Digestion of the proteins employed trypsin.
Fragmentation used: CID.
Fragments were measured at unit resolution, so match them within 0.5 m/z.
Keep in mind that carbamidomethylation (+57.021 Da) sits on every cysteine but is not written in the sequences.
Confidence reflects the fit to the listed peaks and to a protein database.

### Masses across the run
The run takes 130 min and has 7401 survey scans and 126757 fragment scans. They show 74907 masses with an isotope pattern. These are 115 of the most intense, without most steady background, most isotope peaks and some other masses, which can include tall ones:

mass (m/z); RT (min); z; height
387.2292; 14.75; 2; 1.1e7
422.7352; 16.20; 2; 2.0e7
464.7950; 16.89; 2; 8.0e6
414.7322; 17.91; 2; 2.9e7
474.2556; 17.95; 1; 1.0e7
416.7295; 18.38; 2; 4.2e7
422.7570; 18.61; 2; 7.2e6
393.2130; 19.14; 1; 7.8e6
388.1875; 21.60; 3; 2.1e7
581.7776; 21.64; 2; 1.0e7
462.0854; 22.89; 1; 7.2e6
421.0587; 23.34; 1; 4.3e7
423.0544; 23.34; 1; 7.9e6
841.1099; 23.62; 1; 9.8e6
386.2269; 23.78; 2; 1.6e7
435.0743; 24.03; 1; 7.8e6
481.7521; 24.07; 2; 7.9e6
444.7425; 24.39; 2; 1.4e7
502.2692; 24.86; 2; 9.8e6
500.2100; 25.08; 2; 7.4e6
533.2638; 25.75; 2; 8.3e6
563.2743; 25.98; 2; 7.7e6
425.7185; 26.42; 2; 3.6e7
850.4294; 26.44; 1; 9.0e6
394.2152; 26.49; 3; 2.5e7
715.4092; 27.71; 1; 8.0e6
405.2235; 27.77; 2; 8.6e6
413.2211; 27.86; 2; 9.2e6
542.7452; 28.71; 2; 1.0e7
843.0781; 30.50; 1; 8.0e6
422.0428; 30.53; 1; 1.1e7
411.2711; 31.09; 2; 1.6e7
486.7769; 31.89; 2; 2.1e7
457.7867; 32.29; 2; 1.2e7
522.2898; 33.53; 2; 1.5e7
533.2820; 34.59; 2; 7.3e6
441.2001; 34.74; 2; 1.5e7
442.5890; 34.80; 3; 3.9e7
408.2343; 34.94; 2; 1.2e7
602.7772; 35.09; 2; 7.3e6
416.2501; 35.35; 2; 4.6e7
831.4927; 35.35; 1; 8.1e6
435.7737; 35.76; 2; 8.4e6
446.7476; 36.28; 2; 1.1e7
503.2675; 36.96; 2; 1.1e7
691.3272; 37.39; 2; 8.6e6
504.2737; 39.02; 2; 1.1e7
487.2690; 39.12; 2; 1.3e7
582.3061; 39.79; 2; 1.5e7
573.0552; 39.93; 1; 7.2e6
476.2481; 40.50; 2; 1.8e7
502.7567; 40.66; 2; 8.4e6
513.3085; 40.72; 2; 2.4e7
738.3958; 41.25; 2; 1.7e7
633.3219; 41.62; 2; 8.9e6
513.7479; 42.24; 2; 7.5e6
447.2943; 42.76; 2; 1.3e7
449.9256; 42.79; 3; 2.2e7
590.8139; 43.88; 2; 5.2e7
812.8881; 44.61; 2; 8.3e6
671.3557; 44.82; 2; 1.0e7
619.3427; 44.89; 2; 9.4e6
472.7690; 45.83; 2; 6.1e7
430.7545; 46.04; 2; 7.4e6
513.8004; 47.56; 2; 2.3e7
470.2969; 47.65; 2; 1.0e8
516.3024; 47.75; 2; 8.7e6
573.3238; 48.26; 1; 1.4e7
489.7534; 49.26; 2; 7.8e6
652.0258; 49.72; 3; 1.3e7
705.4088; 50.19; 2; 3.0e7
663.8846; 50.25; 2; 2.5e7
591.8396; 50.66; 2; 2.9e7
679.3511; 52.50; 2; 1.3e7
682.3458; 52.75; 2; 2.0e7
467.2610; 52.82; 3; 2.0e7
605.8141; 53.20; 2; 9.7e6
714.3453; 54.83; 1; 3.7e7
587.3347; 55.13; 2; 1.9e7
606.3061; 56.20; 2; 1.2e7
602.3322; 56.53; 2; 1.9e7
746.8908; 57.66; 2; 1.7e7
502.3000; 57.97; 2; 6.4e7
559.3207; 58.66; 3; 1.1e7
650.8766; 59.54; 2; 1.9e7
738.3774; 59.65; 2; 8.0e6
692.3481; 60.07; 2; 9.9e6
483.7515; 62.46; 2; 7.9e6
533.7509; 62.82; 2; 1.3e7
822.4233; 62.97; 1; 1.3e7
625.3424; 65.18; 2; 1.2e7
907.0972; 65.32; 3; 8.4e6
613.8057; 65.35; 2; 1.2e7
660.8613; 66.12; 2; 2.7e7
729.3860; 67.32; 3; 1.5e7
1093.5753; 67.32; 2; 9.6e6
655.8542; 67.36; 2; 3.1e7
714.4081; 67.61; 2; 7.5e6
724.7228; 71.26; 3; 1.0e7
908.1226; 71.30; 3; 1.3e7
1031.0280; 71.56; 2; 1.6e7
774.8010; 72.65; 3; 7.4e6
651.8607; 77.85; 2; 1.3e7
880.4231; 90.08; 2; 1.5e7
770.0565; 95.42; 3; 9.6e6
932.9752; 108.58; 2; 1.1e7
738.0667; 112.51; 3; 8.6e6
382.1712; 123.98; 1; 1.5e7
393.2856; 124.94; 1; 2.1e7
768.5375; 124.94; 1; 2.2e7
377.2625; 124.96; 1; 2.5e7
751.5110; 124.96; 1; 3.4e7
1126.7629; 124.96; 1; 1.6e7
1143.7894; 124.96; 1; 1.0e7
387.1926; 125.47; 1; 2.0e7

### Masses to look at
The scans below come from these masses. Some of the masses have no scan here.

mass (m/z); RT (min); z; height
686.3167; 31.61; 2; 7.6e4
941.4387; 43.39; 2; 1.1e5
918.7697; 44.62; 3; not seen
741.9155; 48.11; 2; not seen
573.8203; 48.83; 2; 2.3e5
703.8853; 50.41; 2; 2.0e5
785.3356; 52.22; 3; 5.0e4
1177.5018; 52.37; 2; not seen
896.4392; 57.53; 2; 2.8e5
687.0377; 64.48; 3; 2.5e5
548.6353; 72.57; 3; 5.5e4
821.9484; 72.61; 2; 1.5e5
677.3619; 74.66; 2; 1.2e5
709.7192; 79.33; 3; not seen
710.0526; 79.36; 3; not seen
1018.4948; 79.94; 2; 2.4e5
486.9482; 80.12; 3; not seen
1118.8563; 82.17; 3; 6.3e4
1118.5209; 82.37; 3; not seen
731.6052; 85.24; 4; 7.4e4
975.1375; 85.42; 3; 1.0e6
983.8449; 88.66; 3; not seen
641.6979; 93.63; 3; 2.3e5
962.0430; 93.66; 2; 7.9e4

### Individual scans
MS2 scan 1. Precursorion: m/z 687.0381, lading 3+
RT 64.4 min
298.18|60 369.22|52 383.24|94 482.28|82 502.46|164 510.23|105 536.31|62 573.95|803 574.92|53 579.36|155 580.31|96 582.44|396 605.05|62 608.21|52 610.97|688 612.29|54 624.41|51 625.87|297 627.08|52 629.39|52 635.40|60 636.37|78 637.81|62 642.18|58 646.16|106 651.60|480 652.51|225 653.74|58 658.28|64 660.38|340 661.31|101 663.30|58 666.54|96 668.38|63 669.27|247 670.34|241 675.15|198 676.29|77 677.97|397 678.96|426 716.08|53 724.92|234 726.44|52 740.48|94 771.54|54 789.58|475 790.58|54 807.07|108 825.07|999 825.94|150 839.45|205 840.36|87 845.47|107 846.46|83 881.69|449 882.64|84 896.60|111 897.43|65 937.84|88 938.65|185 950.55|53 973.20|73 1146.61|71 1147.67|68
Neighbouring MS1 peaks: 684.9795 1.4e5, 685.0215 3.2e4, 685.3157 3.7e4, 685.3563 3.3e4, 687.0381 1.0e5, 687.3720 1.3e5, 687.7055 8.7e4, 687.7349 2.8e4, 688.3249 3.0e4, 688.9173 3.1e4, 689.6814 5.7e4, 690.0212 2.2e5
Assigned peaks: 298.18 [b3]; 482.28 [y4 or b5]; 502.46 [y9 2+]; 579.36 [y5]; 582.44 [y10 2+]; 610.97 [y11 2+]; 625.87 [y17 3+ or b12-H2O 2+]; 660.38 [y12 2+]; 724.92 [y13 2+]; 740.48 [b7]; 789.58 [y14 2+ or b15 2+]; 825.07 [y15 2+ or b16 2+]; 839.45 [b8]; 840.36 [b8 iso1]; 881.69 [y16 2+]; 896.60 [b9]; 897.43 [b9 iso1]; 937.84 [y17 2+]; 1146.61 [y10-NH3]
Match: LALIAEEVGCPDVIPAVHR, 99%

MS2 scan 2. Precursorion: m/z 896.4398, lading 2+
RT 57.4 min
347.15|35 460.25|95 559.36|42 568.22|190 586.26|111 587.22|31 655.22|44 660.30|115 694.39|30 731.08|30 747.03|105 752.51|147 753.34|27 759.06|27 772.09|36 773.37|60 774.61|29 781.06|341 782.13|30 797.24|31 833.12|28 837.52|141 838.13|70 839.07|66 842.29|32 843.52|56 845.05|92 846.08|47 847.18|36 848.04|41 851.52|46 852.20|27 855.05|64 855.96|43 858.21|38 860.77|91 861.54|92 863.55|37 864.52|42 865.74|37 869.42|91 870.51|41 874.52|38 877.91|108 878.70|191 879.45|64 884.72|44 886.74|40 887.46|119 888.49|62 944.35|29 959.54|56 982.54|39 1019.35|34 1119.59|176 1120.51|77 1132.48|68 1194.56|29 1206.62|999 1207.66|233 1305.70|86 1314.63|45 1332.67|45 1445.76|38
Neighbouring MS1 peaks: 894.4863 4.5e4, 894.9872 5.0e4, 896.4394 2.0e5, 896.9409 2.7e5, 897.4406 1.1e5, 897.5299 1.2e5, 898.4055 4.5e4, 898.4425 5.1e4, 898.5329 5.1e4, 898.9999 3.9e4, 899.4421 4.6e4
Assigned peaks: 347.15 [y3]; 460.25 [y4]; 559.36 [y5]; 568.22 [b6-H2O]; 586.26 [b6]; 587.22 [b6 iso1]; 655.22 [b7-H2O]; 660.30 [y6]; 752.51 [y14 2+]; 773.37 [y7]; 781.06 [y15 2+]; 860.77 [y16 2+]; 887.46 [p-H2O 2+]; 959.54 [y9]; 1019.35 [b10]; 1119.59 [y10]; 1120.51 [y10 iso1]; 1132.48 [b11]; 1206.62 [y11]; 1207.66 [y11 iso1]; 1305.70 [y12]; 1314.63 [b13-H2O]; 1332.67 [b13]; 1445.76 [b14]
Match: ACGPTVSCADITVLATR, 99%

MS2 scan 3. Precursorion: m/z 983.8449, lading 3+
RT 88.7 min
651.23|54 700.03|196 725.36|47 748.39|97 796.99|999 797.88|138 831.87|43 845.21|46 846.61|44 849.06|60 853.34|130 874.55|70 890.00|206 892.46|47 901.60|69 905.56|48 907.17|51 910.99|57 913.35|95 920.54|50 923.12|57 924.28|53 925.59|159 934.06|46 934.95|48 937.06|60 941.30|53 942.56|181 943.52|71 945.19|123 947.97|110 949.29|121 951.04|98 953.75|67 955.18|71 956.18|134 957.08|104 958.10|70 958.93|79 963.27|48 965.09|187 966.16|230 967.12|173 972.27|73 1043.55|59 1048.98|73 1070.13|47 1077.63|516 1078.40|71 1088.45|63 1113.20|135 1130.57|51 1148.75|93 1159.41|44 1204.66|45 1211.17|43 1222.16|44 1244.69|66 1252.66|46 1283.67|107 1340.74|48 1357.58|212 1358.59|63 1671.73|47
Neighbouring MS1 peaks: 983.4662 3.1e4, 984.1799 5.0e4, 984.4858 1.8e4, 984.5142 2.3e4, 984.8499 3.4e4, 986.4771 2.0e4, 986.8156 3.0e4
Assigned peaks: 700.03 [y14 2+]; 725.36 [b8]; 748.39 [y15 2+]; 796.99 [y16 2+]; 853.34 [b10 or y17 2+]; 910.99 [y18 2+]; 913.35 [y9]; 1048.98 [y20 2+]; 1077.63 [y21 2+]; 1113.20 [y22 2+]; 1148.75 [y23 2+]; 1204.66 [y12]; 1283.67 [y13-H2O]; 1357.58 [b14]; 1358.59 [b14 iso1]
Match: DLVAAALAAGEFDLPPPPPPPTPAAEEPAK, 90%

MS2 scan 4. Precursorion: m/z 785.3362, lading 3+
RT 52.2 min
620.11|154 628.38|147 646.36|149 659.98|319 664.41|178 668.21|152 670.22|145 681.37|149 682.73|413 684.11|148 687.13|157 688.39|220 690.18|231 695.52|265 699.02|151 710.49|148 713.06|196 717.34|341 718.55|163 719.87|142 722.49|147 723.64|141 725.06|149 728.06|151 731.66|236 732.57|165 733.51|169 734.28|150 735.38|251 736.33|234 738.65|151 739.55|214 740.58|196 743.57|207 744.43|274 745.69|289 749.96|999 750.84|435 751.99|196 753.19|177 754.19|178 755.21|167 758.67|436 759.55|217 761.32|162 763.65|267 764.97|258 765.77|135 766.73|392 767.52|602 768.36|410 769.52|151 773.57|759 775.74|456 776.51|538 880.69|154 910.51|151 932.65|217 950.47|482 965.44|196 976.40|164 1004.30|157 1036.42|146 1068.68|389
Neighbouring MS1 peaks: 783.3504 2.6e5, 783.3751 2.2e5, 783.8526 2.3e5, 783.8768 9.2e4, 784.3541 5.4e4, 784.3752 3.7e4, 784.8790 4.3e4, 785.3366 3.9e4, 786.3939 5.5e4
Assigned peaks: 659.98 [b13 2+]; 664.41 [y6]; 695.52 [b14 2+]; 735.38 [y7]; 910.51 [b18 2+]; 965.44 [y9]; 1004.30 [b10]; 1036.42 [y10]
Match: AEANSDAMDVENAATEAETGTEK, 90%

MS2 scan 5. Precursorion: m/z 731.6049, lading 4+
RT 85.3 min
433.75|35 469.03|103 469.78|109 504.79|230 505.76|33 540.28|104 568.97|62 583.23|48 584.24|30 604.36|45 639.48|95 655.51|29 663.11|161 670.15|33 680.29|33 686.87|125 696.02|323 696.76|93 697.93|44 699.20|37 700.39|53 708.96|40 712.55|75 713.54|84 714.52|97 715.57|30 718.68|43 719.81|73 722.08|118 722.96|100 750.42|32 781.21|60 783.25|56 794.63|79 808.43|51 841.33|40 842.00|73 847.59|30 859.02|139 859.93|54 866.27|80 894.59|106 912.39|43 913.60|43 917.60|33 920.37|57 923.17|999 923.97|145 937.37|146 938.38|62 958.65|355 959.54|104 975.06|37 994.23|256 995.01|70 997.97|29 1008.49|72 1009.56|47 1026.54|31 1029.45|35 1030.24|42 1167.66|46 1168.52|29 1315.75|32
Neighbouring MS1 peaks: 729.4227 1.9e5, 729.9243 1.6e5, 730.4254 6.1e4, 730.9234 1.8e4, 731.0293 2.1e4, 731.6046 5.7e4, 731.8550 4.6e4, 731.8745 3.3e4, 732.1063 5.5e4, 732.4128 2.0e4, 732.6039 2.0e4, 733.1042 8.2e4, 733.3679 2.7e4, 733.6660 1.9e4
Assigned peaks: 469.03 [b8 2+]; 504.79 [b9 2+ or y4]; 540.28 [b10 2+ or y10-H2O 2+]; 583.23 [b5]; 639.48 [y18 3+]; 680.29 [b6]; 686.87 [y20 3+]; 859.02 [y15 2+]; 866.27 [b7]; 894.59 [y16 2+]; 923.17 [y17 2+]; 937.37 [b8]; 938.38 [b8 iso1]; 958.65 [y18 2+]; 994.23 [y19 2+]; 1029.45 [y20 2+]
Match: NPEEIPWAAAGAEYVVESTGVFTDKDK, 99%

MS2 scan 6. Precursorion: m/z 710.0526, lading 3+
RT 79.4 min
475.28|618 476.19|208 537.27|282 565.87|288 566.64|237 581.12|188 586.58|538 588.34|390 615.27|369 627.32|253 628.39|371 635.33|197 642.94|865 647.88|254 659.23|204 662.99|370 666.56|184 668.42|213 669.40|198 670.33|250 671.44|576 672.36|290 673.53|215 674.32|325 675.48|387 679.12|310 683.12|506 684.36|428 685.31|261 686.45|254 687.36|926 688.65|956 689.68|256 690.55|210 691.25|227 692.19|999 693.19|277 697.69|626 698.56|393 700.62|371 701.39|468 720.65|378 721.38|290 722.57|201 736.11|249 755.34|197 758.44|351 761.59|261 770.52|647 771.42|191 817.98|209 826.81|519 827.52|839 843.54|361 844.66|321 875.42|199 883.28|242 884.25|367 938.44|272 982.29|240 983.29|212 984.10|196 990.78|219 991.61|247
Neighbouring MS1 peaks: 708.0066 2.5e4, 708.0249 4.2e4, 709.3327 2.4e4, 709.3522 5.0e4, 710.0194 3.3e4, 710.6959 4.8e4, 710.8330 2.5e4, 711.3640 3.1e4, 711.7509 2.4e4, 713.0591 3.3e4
Assigned peaks: 475.28 [y4]; 476.19 [y4 iso1]; 586.58 [b10 2+]; 588.34 [y5]; 642.94 [b11 2+]; 671.44 [b12 2+]; 687.36 [y6]; 761.59 [y14 2+ or b14-H2O 2+]; 770.52 [b14 2+]; 817.98 [y15 2+ or b15-H2O 2+]; 826.81 [b15 2+]; 843.54 [y8]; 884.25 [b16 2+]
Match: NIQHLFSESDLGVVLNTLK selected as M+1, 99%

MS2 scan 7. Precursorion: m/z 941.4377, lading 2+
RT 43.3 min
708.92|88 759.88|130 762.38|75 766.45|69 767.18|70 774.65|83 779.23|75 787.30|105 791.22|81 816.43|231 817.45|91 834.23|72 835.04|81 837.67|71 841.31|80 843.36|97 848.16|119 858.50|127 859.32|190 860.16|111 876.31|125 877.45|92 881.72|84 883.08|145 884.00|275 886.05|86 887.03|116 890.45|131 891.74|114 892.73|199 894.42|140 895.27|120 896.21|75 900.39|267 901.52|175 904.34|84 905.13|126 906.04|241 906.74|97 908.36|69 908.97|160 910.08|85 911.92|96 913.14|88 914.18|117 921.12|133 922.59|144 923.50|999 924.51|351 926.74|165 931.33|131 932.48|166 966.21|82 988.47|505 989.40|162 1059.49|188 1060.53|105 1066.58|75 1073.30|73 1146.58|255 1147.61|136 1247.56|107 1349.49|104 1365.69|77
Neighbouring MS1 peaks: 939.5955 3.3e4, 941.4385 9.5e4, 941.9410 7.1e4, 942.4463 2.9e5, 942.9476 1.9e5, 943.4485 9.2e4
Assigned peaks: 816.43 [y8]; 817.45 [y8 iso1]; 894.42 [b9]; 923.50 [a10]; 931.33 [y9]; 932.48 [p-H2O 2+]; 988.47 [y10]; 989.40 [y10 iso1]; 1059.49 [y11]; 1060.53 [y11 iso1]; 1066.58 [b11]; 1146.58 [y12]; 1147.61 [y12 iso1]; 1247.56 [y13]
Match: FLDGTTTSAGDGPSEEVAK, 90%

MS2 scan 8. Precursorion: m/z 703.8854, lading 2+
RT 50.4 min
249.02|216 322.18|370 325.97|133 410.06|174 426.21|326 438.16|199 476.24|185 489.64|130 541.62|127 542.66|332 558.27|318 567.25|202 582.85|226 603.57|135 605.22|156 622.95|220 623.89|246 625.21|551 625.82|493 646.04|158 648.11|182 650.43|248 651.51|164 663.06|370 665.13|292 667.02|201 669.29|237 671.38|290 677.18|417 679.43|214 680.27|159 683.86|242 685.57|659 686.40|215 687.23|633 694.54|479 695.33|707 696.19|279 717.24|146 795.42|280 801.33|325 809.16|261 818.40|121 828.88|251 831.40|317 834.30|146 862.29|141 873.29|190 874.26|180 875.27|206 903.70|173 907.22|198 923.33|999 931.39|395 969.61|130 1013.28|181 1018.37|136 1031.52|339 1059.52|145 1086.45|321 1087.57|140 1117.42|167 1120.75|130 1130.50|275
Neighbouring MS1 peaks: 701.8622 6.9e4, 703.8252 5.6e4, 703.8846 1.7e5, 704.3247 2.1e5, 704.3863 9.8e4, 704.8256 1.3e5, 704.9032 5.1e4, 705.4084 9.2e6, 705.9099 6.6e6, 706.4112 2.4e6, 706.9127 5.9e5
Assigned peaks: 249.02 [a2]; 476.24 [y4]; 558.27 [b5-H2O]; 694.54 [p-H2O 2+]; 717.24 [y6]; 818.40 [b7]; 831.40 [y7]; 931.39 [b8]; 1018.37 [b9]; 1031.52 [y9]; 1130.50 [y10]
Match: LYVEANQISTLR, 99%

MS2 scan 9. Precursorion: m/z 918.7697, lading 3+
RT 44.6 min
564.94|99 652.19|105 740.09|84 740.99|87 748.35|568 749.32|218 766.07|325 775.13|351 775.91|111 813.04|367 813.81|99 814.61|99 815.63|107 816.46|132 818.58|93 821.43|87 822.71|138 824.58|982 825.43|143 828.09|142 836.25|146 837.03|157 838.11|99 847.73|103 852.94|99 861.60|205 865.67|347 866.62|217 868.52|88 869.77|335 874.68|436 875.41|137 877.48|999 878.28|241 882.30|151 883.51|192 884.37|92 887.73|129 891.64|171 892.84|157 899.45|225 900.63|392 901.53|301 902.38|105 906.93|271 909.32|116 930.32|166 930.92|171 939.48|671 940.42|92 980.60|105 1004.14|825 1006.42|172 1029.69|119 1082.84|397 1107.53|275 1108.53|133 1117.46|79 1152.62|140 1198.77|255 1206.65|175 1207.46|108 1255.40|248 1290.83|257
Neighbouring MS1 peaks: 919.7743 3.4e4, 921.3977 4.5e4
Assigned peaks: 748.35 [y6]; 749.32 [y6 iso1]; 766.07 [b18-H2O 2+]; 775.13 [b18 2+]; 824.58 [b19 2+]; 874.68 [b20 2+]; 877.48 [y7]; 939.48 [b21 2+]; 1004.14 [b22 2+]; 1006.42 [y8]; 1107.53 [y9]; 1108.53 [y9 iso1]; 1198.77 [b25 2+]; 1206.65 [y10]; 1207.46 [y10 iso1]; 1255.40 [b26 2+]; 1290.83 [b27 2+]
Match: HTAAAPPANAGADASSSAVTEEPEYLAR, 90%

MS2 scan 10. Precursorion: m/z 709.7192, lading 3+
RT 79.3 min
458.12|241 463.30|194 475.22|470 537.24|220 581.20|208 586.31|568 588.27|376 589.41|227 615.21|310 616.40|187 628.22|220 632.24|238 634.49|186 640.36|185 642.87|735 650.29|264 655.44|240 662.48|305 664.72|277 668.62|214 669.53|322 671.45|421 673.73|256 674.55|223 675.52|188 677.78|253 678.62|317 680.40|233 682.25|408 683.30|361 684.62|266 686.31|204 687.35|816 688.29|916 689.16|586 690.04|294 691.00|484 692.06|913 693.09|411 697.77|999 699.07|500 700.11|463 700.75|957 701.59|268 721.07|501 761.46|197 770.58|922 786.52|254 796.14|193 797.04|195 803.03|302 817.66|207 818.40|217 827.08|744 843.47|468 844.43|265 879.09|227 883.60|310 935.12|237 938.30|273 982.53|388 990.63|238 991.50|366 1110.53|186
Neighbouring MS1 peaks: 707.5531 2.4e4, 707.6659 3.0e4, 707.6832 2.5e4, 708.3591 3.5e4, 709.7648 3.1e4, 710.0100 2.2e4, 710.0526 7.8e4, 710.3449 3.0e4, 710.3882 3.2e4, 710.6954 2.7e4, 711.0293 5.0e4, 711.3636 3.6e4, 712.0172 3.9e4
Assigned peaks: 458.12 [y4-NH3]; 475.22 [y4]; 586.31 [b10 2+]; 588.27 [y5]; 642.87 [b11 2+]; 671.45 [b12 2+]; 687.35 [y6]; 688.29 [y13 2+]; 721.07 [b13 2+]; 761.46 [y14 2+ or b14-H2O 2+]; 770.58 [b14 2+]; 786.52 [y7]; 827.08 [b15 2+]; 843.47 [y8]; 844.43 [y8 iso1]; 991.50 [b18 2+]
Match: NIQHLFSESDLGVVLNTLK, 99%

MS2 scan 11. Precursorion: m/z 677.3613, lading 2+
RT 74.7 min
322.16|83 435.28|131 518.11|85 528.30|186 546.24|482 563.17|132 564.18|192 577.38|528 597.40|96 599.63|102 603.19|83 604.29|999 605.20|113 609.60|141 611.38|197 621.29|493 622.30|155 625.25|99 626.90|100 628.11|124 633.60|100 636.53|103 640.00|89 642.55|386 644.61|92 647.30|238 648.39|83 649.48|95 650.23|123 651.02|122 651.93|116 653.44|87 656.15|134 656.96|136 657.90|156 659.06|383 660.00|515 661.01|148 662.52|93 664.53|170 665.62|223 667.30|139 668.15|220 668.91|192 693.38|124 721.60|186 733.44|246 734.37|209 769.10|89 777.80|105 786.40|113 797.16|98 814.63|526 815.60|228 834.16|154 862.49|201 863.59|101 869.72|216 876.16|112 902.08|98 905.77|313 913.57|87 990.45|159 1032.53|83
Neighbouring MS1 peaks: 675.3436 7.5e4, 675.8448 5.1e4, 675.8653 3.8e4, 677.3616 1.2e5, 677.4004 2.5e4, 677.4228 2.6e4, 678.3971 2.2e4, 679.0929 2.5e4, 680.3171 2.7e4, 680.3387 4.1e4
Assigned peaks: 322.16 [y2]; 435.28 [y3]; 564.18 [y4]; 577.38 [y9 2+]; 621.29 [y5]; 622.30 [y5 iso1]; 733.44 [b6]; 862.49 [y7]; 863.59 [y7 iso1]; 990.45 [y8]; 1032.53 [b9]
Match: SLYQQLGEIFR, 99%

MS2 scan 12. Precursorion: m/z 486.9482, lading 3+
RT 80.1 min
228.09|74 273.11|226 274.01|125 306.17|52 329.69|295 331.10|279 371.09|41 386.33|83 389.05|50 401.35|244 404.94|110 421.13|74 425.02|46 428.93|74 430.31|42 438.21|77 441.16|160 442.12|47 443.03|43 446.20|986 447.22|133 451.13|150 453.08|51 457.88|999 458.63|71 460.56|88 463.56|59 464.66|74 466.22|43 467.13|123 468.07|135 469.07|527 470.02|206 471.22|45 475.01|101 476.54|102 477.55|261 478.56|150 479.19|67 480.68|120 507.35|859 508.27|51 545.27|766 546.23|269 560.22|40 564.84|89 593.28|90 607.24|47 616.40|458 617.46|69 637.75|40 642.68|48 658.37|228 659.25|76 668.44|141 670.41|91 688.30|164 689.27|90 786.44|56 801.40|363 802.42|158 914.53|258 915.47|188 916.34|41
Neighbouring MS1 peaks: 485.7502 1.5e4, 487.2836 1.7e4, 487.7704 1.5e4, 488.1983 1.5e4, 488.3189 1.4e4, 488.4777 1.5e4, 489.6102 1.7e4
Assigned peaks: 228.09 [b2]; 273.11 [y5 2+]; 329.69 [y6 2+]; 331.10 [y3]; 386.33 [y7 2+]; 401.35 [b7 2+]; 438.21 [b4]; 446.20 [y4]; 447.22 [y4 iso1]; 457.88 [b8 2+]; 468.07 [y8 2+]; 507.35 [b9 2+]; 545.27 [y5]; 546.23 [y5 iso1]; 564.84 [b10 2+]; 593.28 [b11 2+]; 616.40 [y11 2+]; 658.37 [y6]; 659.25 [y6 iso1]; 688.30 [b6]; 689.27 [b6 iso1]; 801.40 [b7]; 802.42 [b7 iso1]; 914.53 [b8]; 915.47 [b8 iso1]
Match: LNPLSYLLVDGVR, 99%

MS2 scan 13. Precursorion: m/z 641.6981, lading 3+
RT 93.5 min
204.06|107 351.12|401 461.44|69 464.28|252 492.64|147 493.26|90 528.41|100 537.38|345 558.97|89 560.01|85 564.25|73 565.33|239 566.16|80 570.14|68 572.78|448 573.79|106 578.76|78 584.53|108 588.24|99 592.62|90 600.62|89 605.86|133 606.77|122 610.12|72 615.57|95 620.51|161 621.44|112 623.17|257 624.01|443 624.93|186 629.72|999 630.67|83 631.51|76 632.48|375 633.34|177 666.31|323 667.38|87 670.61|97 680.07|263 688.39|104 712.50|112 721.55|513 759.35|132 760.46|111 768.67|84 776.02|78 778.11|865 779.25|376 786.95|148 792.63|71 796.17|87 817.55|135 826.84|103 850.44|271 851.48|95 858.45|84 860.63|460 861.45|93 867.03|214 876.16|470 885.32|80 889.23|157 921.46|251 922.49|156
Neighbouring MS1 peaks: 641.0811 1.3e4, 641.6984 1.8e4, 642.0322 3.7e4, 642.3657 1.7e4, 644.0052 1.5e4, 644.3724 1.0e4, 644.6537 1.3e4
Assigned peaks: 204.06 [y2]; 351.12 [y3]; 461.44 [y9 2+]; 464.28 [y4]; 528.41 [b12-H2O 2+]; 537.38 [b12 2+]; 565.33 [y5]; 566.16 [y5 iso1]; 572.78 [b13 2+]; 629.72 [b14 2+]; 666.31 [y6]; 667.38 [y6 iso1]; 680.07 [b15 2+]; 688.39 [b7]; 721.55 [b16-H2O 2+]; 759.35 [b8]; 776.02 [y16 2+]; 778.11 [b17-H2O 2+]; 786.95 [b17 2+]; 850.44 [y8]; 851.48 [y8 iso1]; 860.63 [b18 2+]; 876.16 [y18 2+]; 921.46 [y9]; 922.49 [y9 iso1]
Match: TAVTTTLAGSVAALTTLFGK, 99%

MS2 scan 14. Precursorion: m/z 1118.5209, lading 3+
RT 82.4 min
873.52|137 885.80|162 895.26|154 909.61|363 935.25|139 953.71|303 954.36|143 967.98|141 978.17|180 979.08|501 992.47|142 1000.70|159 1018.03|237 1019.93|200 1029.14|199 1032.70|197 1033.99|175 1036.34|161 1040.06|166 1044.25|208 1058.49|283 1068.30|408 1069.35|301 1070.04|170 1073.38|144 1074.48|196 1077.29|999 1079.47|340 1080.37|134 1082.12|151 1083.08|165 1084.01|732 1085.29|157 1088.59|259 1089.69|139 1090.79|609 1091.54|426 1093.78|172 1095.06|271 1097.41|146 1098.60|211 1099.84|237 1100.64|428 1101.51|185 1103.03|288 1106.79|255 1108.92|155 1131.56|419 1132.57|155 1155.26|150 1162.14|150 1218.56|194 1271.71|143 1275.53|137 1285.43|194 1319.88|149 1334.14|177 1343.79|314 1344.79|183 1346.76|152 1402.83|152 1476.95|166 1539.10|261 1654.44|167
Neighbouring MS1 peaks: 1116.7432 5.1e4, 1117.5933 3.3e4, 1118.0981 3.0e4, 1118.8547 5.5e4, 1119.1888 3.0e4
Assigned peaks: 953.71 [b18 2+]; 1018.03 [b19 2+]; 1068.30 [b20 2+]; 1131.56 [y9]; 1132.57 [y9 iso1]; 1155.26 [b11]; 1218.56 [y10]; 1343.79 [y24 2+]; 1346.76 [b25 2+]
Match: NYSSTDGEDDARPLADVVETSPQMLLECLK, 90%

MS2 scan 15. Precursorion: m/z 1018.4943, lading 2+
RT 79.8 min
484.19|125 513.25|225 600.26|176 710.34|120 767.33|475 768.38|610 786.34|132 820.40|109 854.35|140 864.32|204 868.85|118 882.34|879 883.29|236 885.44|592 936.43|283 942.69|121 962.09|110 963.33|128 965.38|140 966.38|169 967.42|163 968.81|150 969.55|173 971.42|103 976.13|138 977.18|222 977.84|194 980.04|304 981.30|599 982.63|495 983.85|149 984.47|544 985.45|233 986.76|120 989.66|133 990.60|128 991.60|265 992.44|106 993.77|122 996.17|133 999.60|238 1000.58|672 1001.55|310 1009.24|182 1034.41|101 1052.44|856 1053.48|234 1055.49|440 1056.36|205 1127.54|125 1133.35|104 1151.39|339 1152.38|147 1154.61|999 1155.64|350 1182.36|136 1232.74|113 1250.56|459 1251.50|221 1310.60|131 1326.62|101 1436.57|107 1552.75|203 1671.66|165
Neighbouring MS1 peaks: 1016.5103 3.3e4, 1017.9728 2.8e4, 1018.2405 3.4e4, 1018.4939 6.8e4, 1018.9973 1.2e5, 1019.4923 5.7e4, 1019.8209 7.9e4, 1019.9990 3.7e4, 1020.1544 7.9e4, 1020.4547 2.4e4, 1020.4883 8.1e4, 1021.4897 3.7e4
Assigned peaks: 513.25 [b5]; 600.26 [b6]; 710.34 [y6]; 767.33 [y7]; 768.38 [b8-H2O]; 786.34 [b8]; 864.32 [y8-H2O]; 882.34 [y8]; 883.29 [y8 iso1]; 885.44 [b9]; 962.09 [y19 2+]; 963.33 [y9-H2O]; 981.30 [y9]; 984.47 [b10]; 985.45 [b10 iso1]; 1034.41 [y10-H2O]; 1052.44 [y10]; 1053.48 [y10 iso1]; 1055.49 [b11]; 1056.36 [b11 iso1]; 1151.39 [y11]; 1152.38 [y11 iso1]; 1154.61 [b12]; 1155.64 [b12 iso1]; 1250.56 [y12]; 1251.50 [y12 iso1]; 1326.62 [b14]; 1436.57 [y14]; 1671.66 [b17]
Match: [Acetyl]-ATANLSSVVVAVDGSEESMK, 99%

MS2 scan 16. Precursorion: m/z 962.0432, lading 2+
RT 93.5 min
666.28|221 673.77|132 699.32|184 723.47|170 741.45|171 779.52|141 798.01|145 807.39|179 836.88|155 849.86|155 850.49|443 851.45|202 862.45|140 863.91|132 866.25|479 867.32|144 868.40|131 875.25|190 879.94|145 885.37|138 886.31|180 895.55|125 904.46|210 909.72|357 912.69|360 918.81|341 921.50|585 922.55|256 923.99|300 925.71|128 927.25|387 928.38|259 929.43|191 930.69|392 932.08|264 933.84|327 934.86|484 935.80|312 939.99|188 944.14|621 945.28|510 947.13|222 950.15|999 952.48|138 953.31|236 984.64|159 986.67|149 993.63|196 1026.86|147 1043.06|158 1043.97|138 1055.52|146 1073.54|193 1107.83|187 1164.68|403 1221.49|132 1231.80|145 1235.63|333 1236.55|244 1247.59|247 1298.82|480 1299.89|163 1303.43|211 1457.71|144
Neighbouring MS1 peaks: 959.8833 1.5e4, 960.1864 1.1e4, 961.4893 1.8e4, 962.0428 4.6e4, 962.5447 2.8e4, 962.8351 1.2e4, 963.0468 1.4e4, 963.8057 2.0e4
The same neutral mass as scan 13, in a different charge state and at about the same time. Shared peaks include that scan's y6, y8 and y9.
Assigned peaks: 666.28 [y6]; 741.45 [b8-H2O]; 779.52 [y7]; 850.49 [y8]; 851.45 [y8 iso1]; 885.37 [b10-H2O]; 904.46 [y9-NH3]; 921.50 [y9]; 922.55 [y9 iso1]; 953.31 [p-H2O 2+]; 1055.52 [b12-H2O]; 1073.54 [b12]; 1164.68 [y12]; 1235.63 [y13]; 1236.55 [y13 iso1]
Match: TAVTTTLAGSVAALTTLFGK, 90%

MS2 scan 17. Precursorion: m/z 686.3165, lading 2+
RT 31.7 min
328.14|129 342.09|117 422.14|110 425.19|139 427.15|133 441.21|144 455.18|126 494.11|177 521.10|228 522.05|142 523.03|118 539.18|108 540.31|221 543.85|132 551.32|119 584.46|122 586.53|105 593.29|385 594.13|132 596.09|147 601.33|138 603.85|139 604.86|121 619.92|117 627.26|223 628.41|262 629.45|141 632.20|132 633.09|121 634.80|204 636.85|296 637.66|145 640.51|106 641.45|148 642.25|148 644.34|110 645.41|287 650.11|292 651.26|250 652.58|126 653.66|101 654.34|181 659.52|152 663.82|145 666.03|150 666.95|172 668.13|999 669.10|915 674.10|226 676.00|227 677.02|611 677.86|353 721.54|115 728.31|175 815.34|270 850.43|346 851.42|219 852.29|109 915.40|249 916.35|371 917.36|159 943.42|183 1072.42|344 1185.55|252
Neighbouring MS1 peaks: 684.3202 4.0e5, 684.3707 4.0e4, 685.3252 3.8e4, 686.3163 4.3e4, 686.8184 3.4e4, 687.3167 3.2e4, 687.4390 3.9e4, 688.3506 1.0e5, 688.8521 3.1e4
Assigned peaks: 425.19 [y3]; 540.31 [b5-NH3 or y4]; 593.29 [y10 2+]; 627.26 [y5]; 644.34 [b6]; 677.02 [p-H2O 2+]; 728.31 [y6]; 815.34 [y7]; 943.42 [y8]; 1072.42 [y9]; 1185.55 [y10]
Match: SVIEQSTSDYDK, 99%

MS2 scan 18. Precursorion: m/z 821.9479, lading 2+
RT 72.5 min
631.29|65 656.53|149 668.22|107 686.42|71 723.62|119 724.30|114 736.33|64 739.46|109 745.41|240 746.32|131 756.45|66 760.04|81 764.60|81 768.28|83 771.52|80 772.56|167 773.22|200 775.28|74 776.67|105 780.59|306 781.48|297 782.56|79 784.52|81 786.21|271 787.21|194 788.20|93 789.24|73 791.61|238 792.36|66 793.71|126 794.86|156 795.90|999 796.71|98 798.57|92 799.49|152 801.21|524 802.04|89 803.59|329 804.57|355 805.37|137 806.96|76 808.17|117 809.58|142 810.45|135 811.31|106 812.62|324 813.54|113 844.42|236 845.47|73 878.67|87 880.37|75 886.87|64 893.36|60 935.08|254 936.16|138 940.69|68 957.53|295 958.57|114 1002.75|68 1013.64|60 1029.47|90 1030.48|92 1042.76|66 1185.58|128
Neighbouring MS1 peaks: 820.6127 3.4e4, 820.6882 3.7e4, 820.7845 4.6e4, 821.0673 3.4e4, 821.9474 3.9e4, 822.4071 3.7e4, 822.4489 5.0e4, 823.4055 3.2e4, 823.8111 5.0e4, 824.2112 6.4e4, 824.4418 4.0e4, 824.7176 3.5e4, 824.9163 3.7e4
Assigned peaks: 631.29 [y6]; 686.42 [b6]; 745.41 [y7]; 746.32 [y7 iso1]; 799.49 [b7]; 812.62 [p-H2O 2+]; 844.42 [y8]; 845.47 [y8 iso1]; 957.53 [y9]; 958.57 [y9 iso1]; 1185.58 [y11]
Match: WGTIDILVNNAGITR, 90%

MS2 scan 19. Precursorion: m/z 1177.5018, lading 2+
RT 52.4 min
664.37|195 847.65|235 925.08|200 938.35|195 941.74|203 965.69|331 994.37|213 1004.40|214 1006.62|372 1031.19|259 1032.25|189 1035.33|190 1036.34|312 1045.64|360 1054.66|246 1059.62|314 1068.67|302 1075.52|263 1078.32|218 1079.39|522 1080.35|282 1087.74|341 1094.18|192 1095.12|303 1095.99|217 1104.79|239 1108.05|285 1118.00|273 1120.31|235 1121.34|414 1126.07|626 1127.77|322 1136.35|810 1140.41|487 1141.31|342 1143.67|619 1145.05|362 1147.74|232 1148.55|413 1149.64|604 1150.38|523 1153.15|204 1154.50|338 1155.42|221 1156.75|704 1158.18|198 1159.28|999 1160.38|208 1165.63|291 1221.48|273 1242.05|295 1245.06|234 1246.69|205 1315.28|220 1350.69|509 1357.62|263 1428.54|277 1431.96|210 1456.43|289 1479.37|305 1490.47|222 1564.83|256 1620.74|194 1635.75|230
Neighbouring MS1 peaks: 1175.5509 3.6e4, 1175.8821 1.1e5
The same neutral mass as scan 4, in a different charge state and at about the same time. Shared peaks include that scan's b10, y6, y9 and y10.
Assigned peaks: 664.37 [y6]; 941.74 [y18 2+]; 965.69 [y9]; 1004.40 [b10]; 1036.34 [y10]; 1221.48 [y12]; 1350.69 [y13]; 1490.47 [b15]; 1564.83 [y15]
Match: AEANSDAMDVENAATEAETGTEK, 90%

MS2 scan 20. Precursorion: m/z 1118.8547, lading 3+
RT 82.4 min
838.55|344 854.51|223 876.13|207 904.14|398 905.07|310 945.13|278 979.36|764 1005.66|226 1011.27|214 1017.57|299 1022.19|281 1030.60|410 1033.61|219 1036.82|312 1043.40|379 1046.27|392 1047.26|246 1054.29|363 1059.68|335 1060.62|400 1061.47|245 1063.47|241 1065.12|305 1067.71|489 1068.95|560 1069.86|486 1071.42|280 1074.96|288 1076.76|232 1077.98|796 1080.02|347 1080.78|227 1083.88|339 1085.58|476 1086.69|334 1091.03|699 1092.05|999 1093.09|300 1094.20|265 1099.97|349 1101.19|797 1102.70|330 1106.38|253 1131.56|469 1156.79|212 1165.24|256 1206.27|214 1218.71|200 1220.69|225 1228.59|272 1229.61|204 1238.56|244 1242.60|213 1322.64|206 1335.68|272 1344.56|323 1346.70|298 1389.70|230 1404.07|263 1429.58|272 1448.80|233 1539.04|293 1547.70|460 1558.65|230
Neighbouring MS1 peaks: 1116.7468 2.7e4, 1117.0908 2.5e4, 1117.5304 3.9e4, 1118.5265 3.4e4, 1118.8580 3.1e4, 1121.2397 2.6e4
Assigned peaks: 854.51 [b16 2+]; 904.14 [b17 2+]; 1022.19 [y18 2+]; 1068.95 [b20 2+]; 1099.97 [y19 2+]; 1131.56 [y9]; 1218.71 [y10]; 1346.70 [b25 2+]; 1448.80 [y12]; 1547.70 [y13]
Match: NYSSTDGEDDARPLADVVETSPQMLLECLK selected as M+1, 75%; else another sequence or form, 25%

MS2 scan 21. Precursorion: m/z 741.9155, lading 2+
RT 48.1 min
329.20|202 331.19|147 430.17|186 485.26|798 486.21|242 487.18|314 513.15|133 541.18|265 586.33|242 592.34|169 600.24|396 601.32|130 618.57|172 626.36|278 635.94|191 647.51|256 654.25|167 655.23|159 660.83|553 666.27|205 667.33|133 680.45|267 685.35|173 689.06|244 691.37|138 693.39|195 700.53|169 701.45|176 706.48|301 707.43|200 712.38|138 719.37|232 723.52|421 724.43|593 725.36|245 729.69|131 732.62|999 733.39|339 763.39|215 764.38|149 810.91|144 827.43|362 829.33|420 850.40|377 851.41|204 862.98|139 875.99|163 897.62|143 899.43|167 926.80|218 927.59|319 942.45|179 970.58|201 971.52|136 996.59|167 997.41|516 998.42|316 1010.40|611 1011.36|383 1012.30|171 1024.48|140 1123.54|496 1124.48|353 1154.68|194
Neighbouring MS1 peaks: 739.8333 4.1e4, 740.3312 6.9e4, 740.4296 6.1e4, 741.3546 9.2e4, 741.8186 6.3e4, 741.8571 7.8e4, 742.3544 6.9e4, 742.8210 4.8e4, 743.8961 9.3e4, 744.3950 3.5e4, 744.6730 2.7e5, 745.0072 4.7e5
Assigned peaks: 329.20 [y3]; 430.17 [y4]; 485.26 [b5]; 486.21 [b5 iso1]; 487.18 [y5]; 586.33 [y6]; 592.34 [y12 2+]; 635.94 [y13 2+]; 685.35 [y7]; 732.62 [p-H2O 2+]; 897.62 [b9]; 899.43 [y9]; 996.59 [b10]; 1154.68 [b12]
Match: VLSQGVDVVVGTPGR, 99%

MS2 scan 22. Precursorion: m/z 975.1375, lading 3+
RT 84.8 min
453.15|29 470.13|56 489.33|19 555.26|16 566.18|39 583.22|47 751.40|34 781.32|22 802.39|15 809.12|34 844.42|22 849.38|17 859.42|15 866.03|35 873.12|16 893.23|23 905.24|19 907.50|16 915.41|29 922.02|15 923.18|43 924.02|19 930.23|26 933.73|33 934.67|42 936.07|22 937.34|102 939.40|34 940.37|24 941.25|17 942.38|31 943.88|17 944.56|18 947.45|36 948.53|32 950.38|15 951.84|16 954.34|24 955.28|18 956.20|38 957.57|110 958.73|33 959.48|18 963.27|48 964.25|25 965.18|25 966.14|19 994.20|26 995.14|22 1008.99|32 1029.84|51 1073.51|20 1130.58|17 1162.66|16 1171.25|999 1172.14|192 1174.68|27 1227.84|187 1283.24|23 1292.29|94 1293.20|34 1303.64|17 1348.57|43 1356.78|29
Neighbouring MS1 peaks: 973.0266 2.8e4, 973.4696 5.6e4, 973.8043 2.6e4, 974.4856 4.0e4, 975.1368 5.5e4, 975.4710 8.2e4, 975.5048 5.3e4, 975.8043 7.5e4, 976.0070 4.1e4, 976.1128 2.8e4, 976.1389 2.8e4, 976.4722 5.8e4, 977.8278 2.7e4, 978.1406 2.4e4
Same neutral mass as scan 5, at another charge and at about the same time. Shared peaks include scan 5's b5, b8, y17 2+ and y19 2+.
Assigned peaks: 453.15 [b4-NH3]; 470.13 [b4]; 566.18 [b5-NH3]; 583.22 [b5]; 923.18 [y17 2+]; 937.34 [b8]; 957.57 [b18 2+]; 994.20 [y19 2+]; 1171.25 [y22 2+]; 1227.84 [y23 2+]; 1292.29 [y24 2+]; 1356.78 [y25 2+]
Match: NPEEIPWAAAGAEYVVESTGVFTDKDK, 90%

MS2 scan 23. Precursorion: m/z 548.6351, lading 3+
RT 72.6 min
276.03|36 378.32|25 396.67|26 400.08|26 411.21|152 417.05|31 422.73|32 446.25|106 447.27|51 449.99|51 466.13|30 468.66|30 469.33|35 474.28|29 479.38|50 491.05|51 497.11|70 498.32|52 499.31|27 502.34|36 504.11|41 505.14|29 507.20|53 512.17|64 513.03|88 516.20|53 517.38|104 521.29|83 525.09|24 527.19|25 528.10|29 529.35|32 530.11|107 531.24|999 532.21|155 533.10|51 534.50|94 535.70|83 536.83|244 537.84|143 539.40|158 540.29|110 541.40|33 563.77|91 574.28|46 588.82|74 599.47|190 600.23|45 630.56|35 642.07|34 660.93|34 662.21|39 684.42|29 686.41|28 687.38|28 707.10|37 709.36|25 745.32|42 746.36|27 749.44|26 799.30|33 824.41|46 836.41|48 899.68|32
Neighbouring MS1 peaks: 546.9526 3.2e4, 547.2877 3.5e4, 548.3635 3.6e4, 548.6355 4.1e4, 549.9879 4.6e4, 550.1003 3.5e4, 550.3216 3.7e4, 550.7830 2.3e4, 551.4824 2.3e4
Assigned peaks: 446.25 [y4]; 517.38 [y5]; 563.77 [b10 2+]; 599.47 [b11 2+]; 686.41 [b6]; 745.32 [y7]; 799.30 [b7]
Match: WGTIDILVNNAGITR selected as M+1, 85%; else another sequence or form, 15%

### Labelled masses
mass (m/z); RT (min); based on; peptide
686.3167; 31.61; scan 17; SVIEQSTSDYDK
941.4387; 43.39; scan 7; FLDGTTTSAGDGPSEEVAK
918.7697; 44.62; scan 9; HTAAAPPANAGADASSSAVTEEPEYLAR
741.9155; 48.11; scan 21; VLSQGVDVVVGTPGR
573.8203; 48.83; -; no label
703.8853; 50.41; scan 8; LYVEANQISTLR
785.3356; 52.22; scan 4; AEANSDAMDVENAATEAETGTEK
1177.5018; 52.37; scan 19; AEANSDAMDVENAATEAETGTEK
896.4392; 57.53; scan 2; ACGPTVSCADITVLATR
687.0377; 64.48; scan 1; LALIAEEVGCPDVIPAVHR
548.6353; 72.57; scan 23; WGTIDILVNNAGITR selected as M+1
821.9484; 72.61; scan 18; WGTIDILVNNAGITR
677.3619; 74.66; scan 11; SLYQQLGEIFR
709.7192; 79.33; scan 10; NIQHLFSESDLGVVLNTLK
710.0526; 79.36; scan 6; NIQHLFSESDLGVVLNTLK selected as M+1
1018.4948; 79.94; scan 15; [Acetyl]-ATANLSSVVVAVDGSEESMK
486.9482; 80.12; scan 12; LNPLSYLLVDGVR
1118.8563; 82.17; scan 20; NYSSTDGEDDARPLADVVETSPQMLLECLK selected as M+1 (uncertain)
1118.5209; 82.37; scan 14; NYSSTDGEDDARPLADVVETSPQMLLECLK
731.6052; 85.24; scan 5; NPEEIPWAAAGAEYVVESTGVFTDKDK
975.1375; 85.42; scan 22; NPEEIPWAAAGAEYVVESTGVFTDKDK
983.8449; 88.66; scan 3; DLVAAALAAGEFDLPPPPPPPTPAAEEPAK
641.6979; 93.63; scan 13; TAVTTTLAGSVAALTTLFGK
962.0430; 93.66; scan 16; TAVTTTLAGSVAALTTLFGK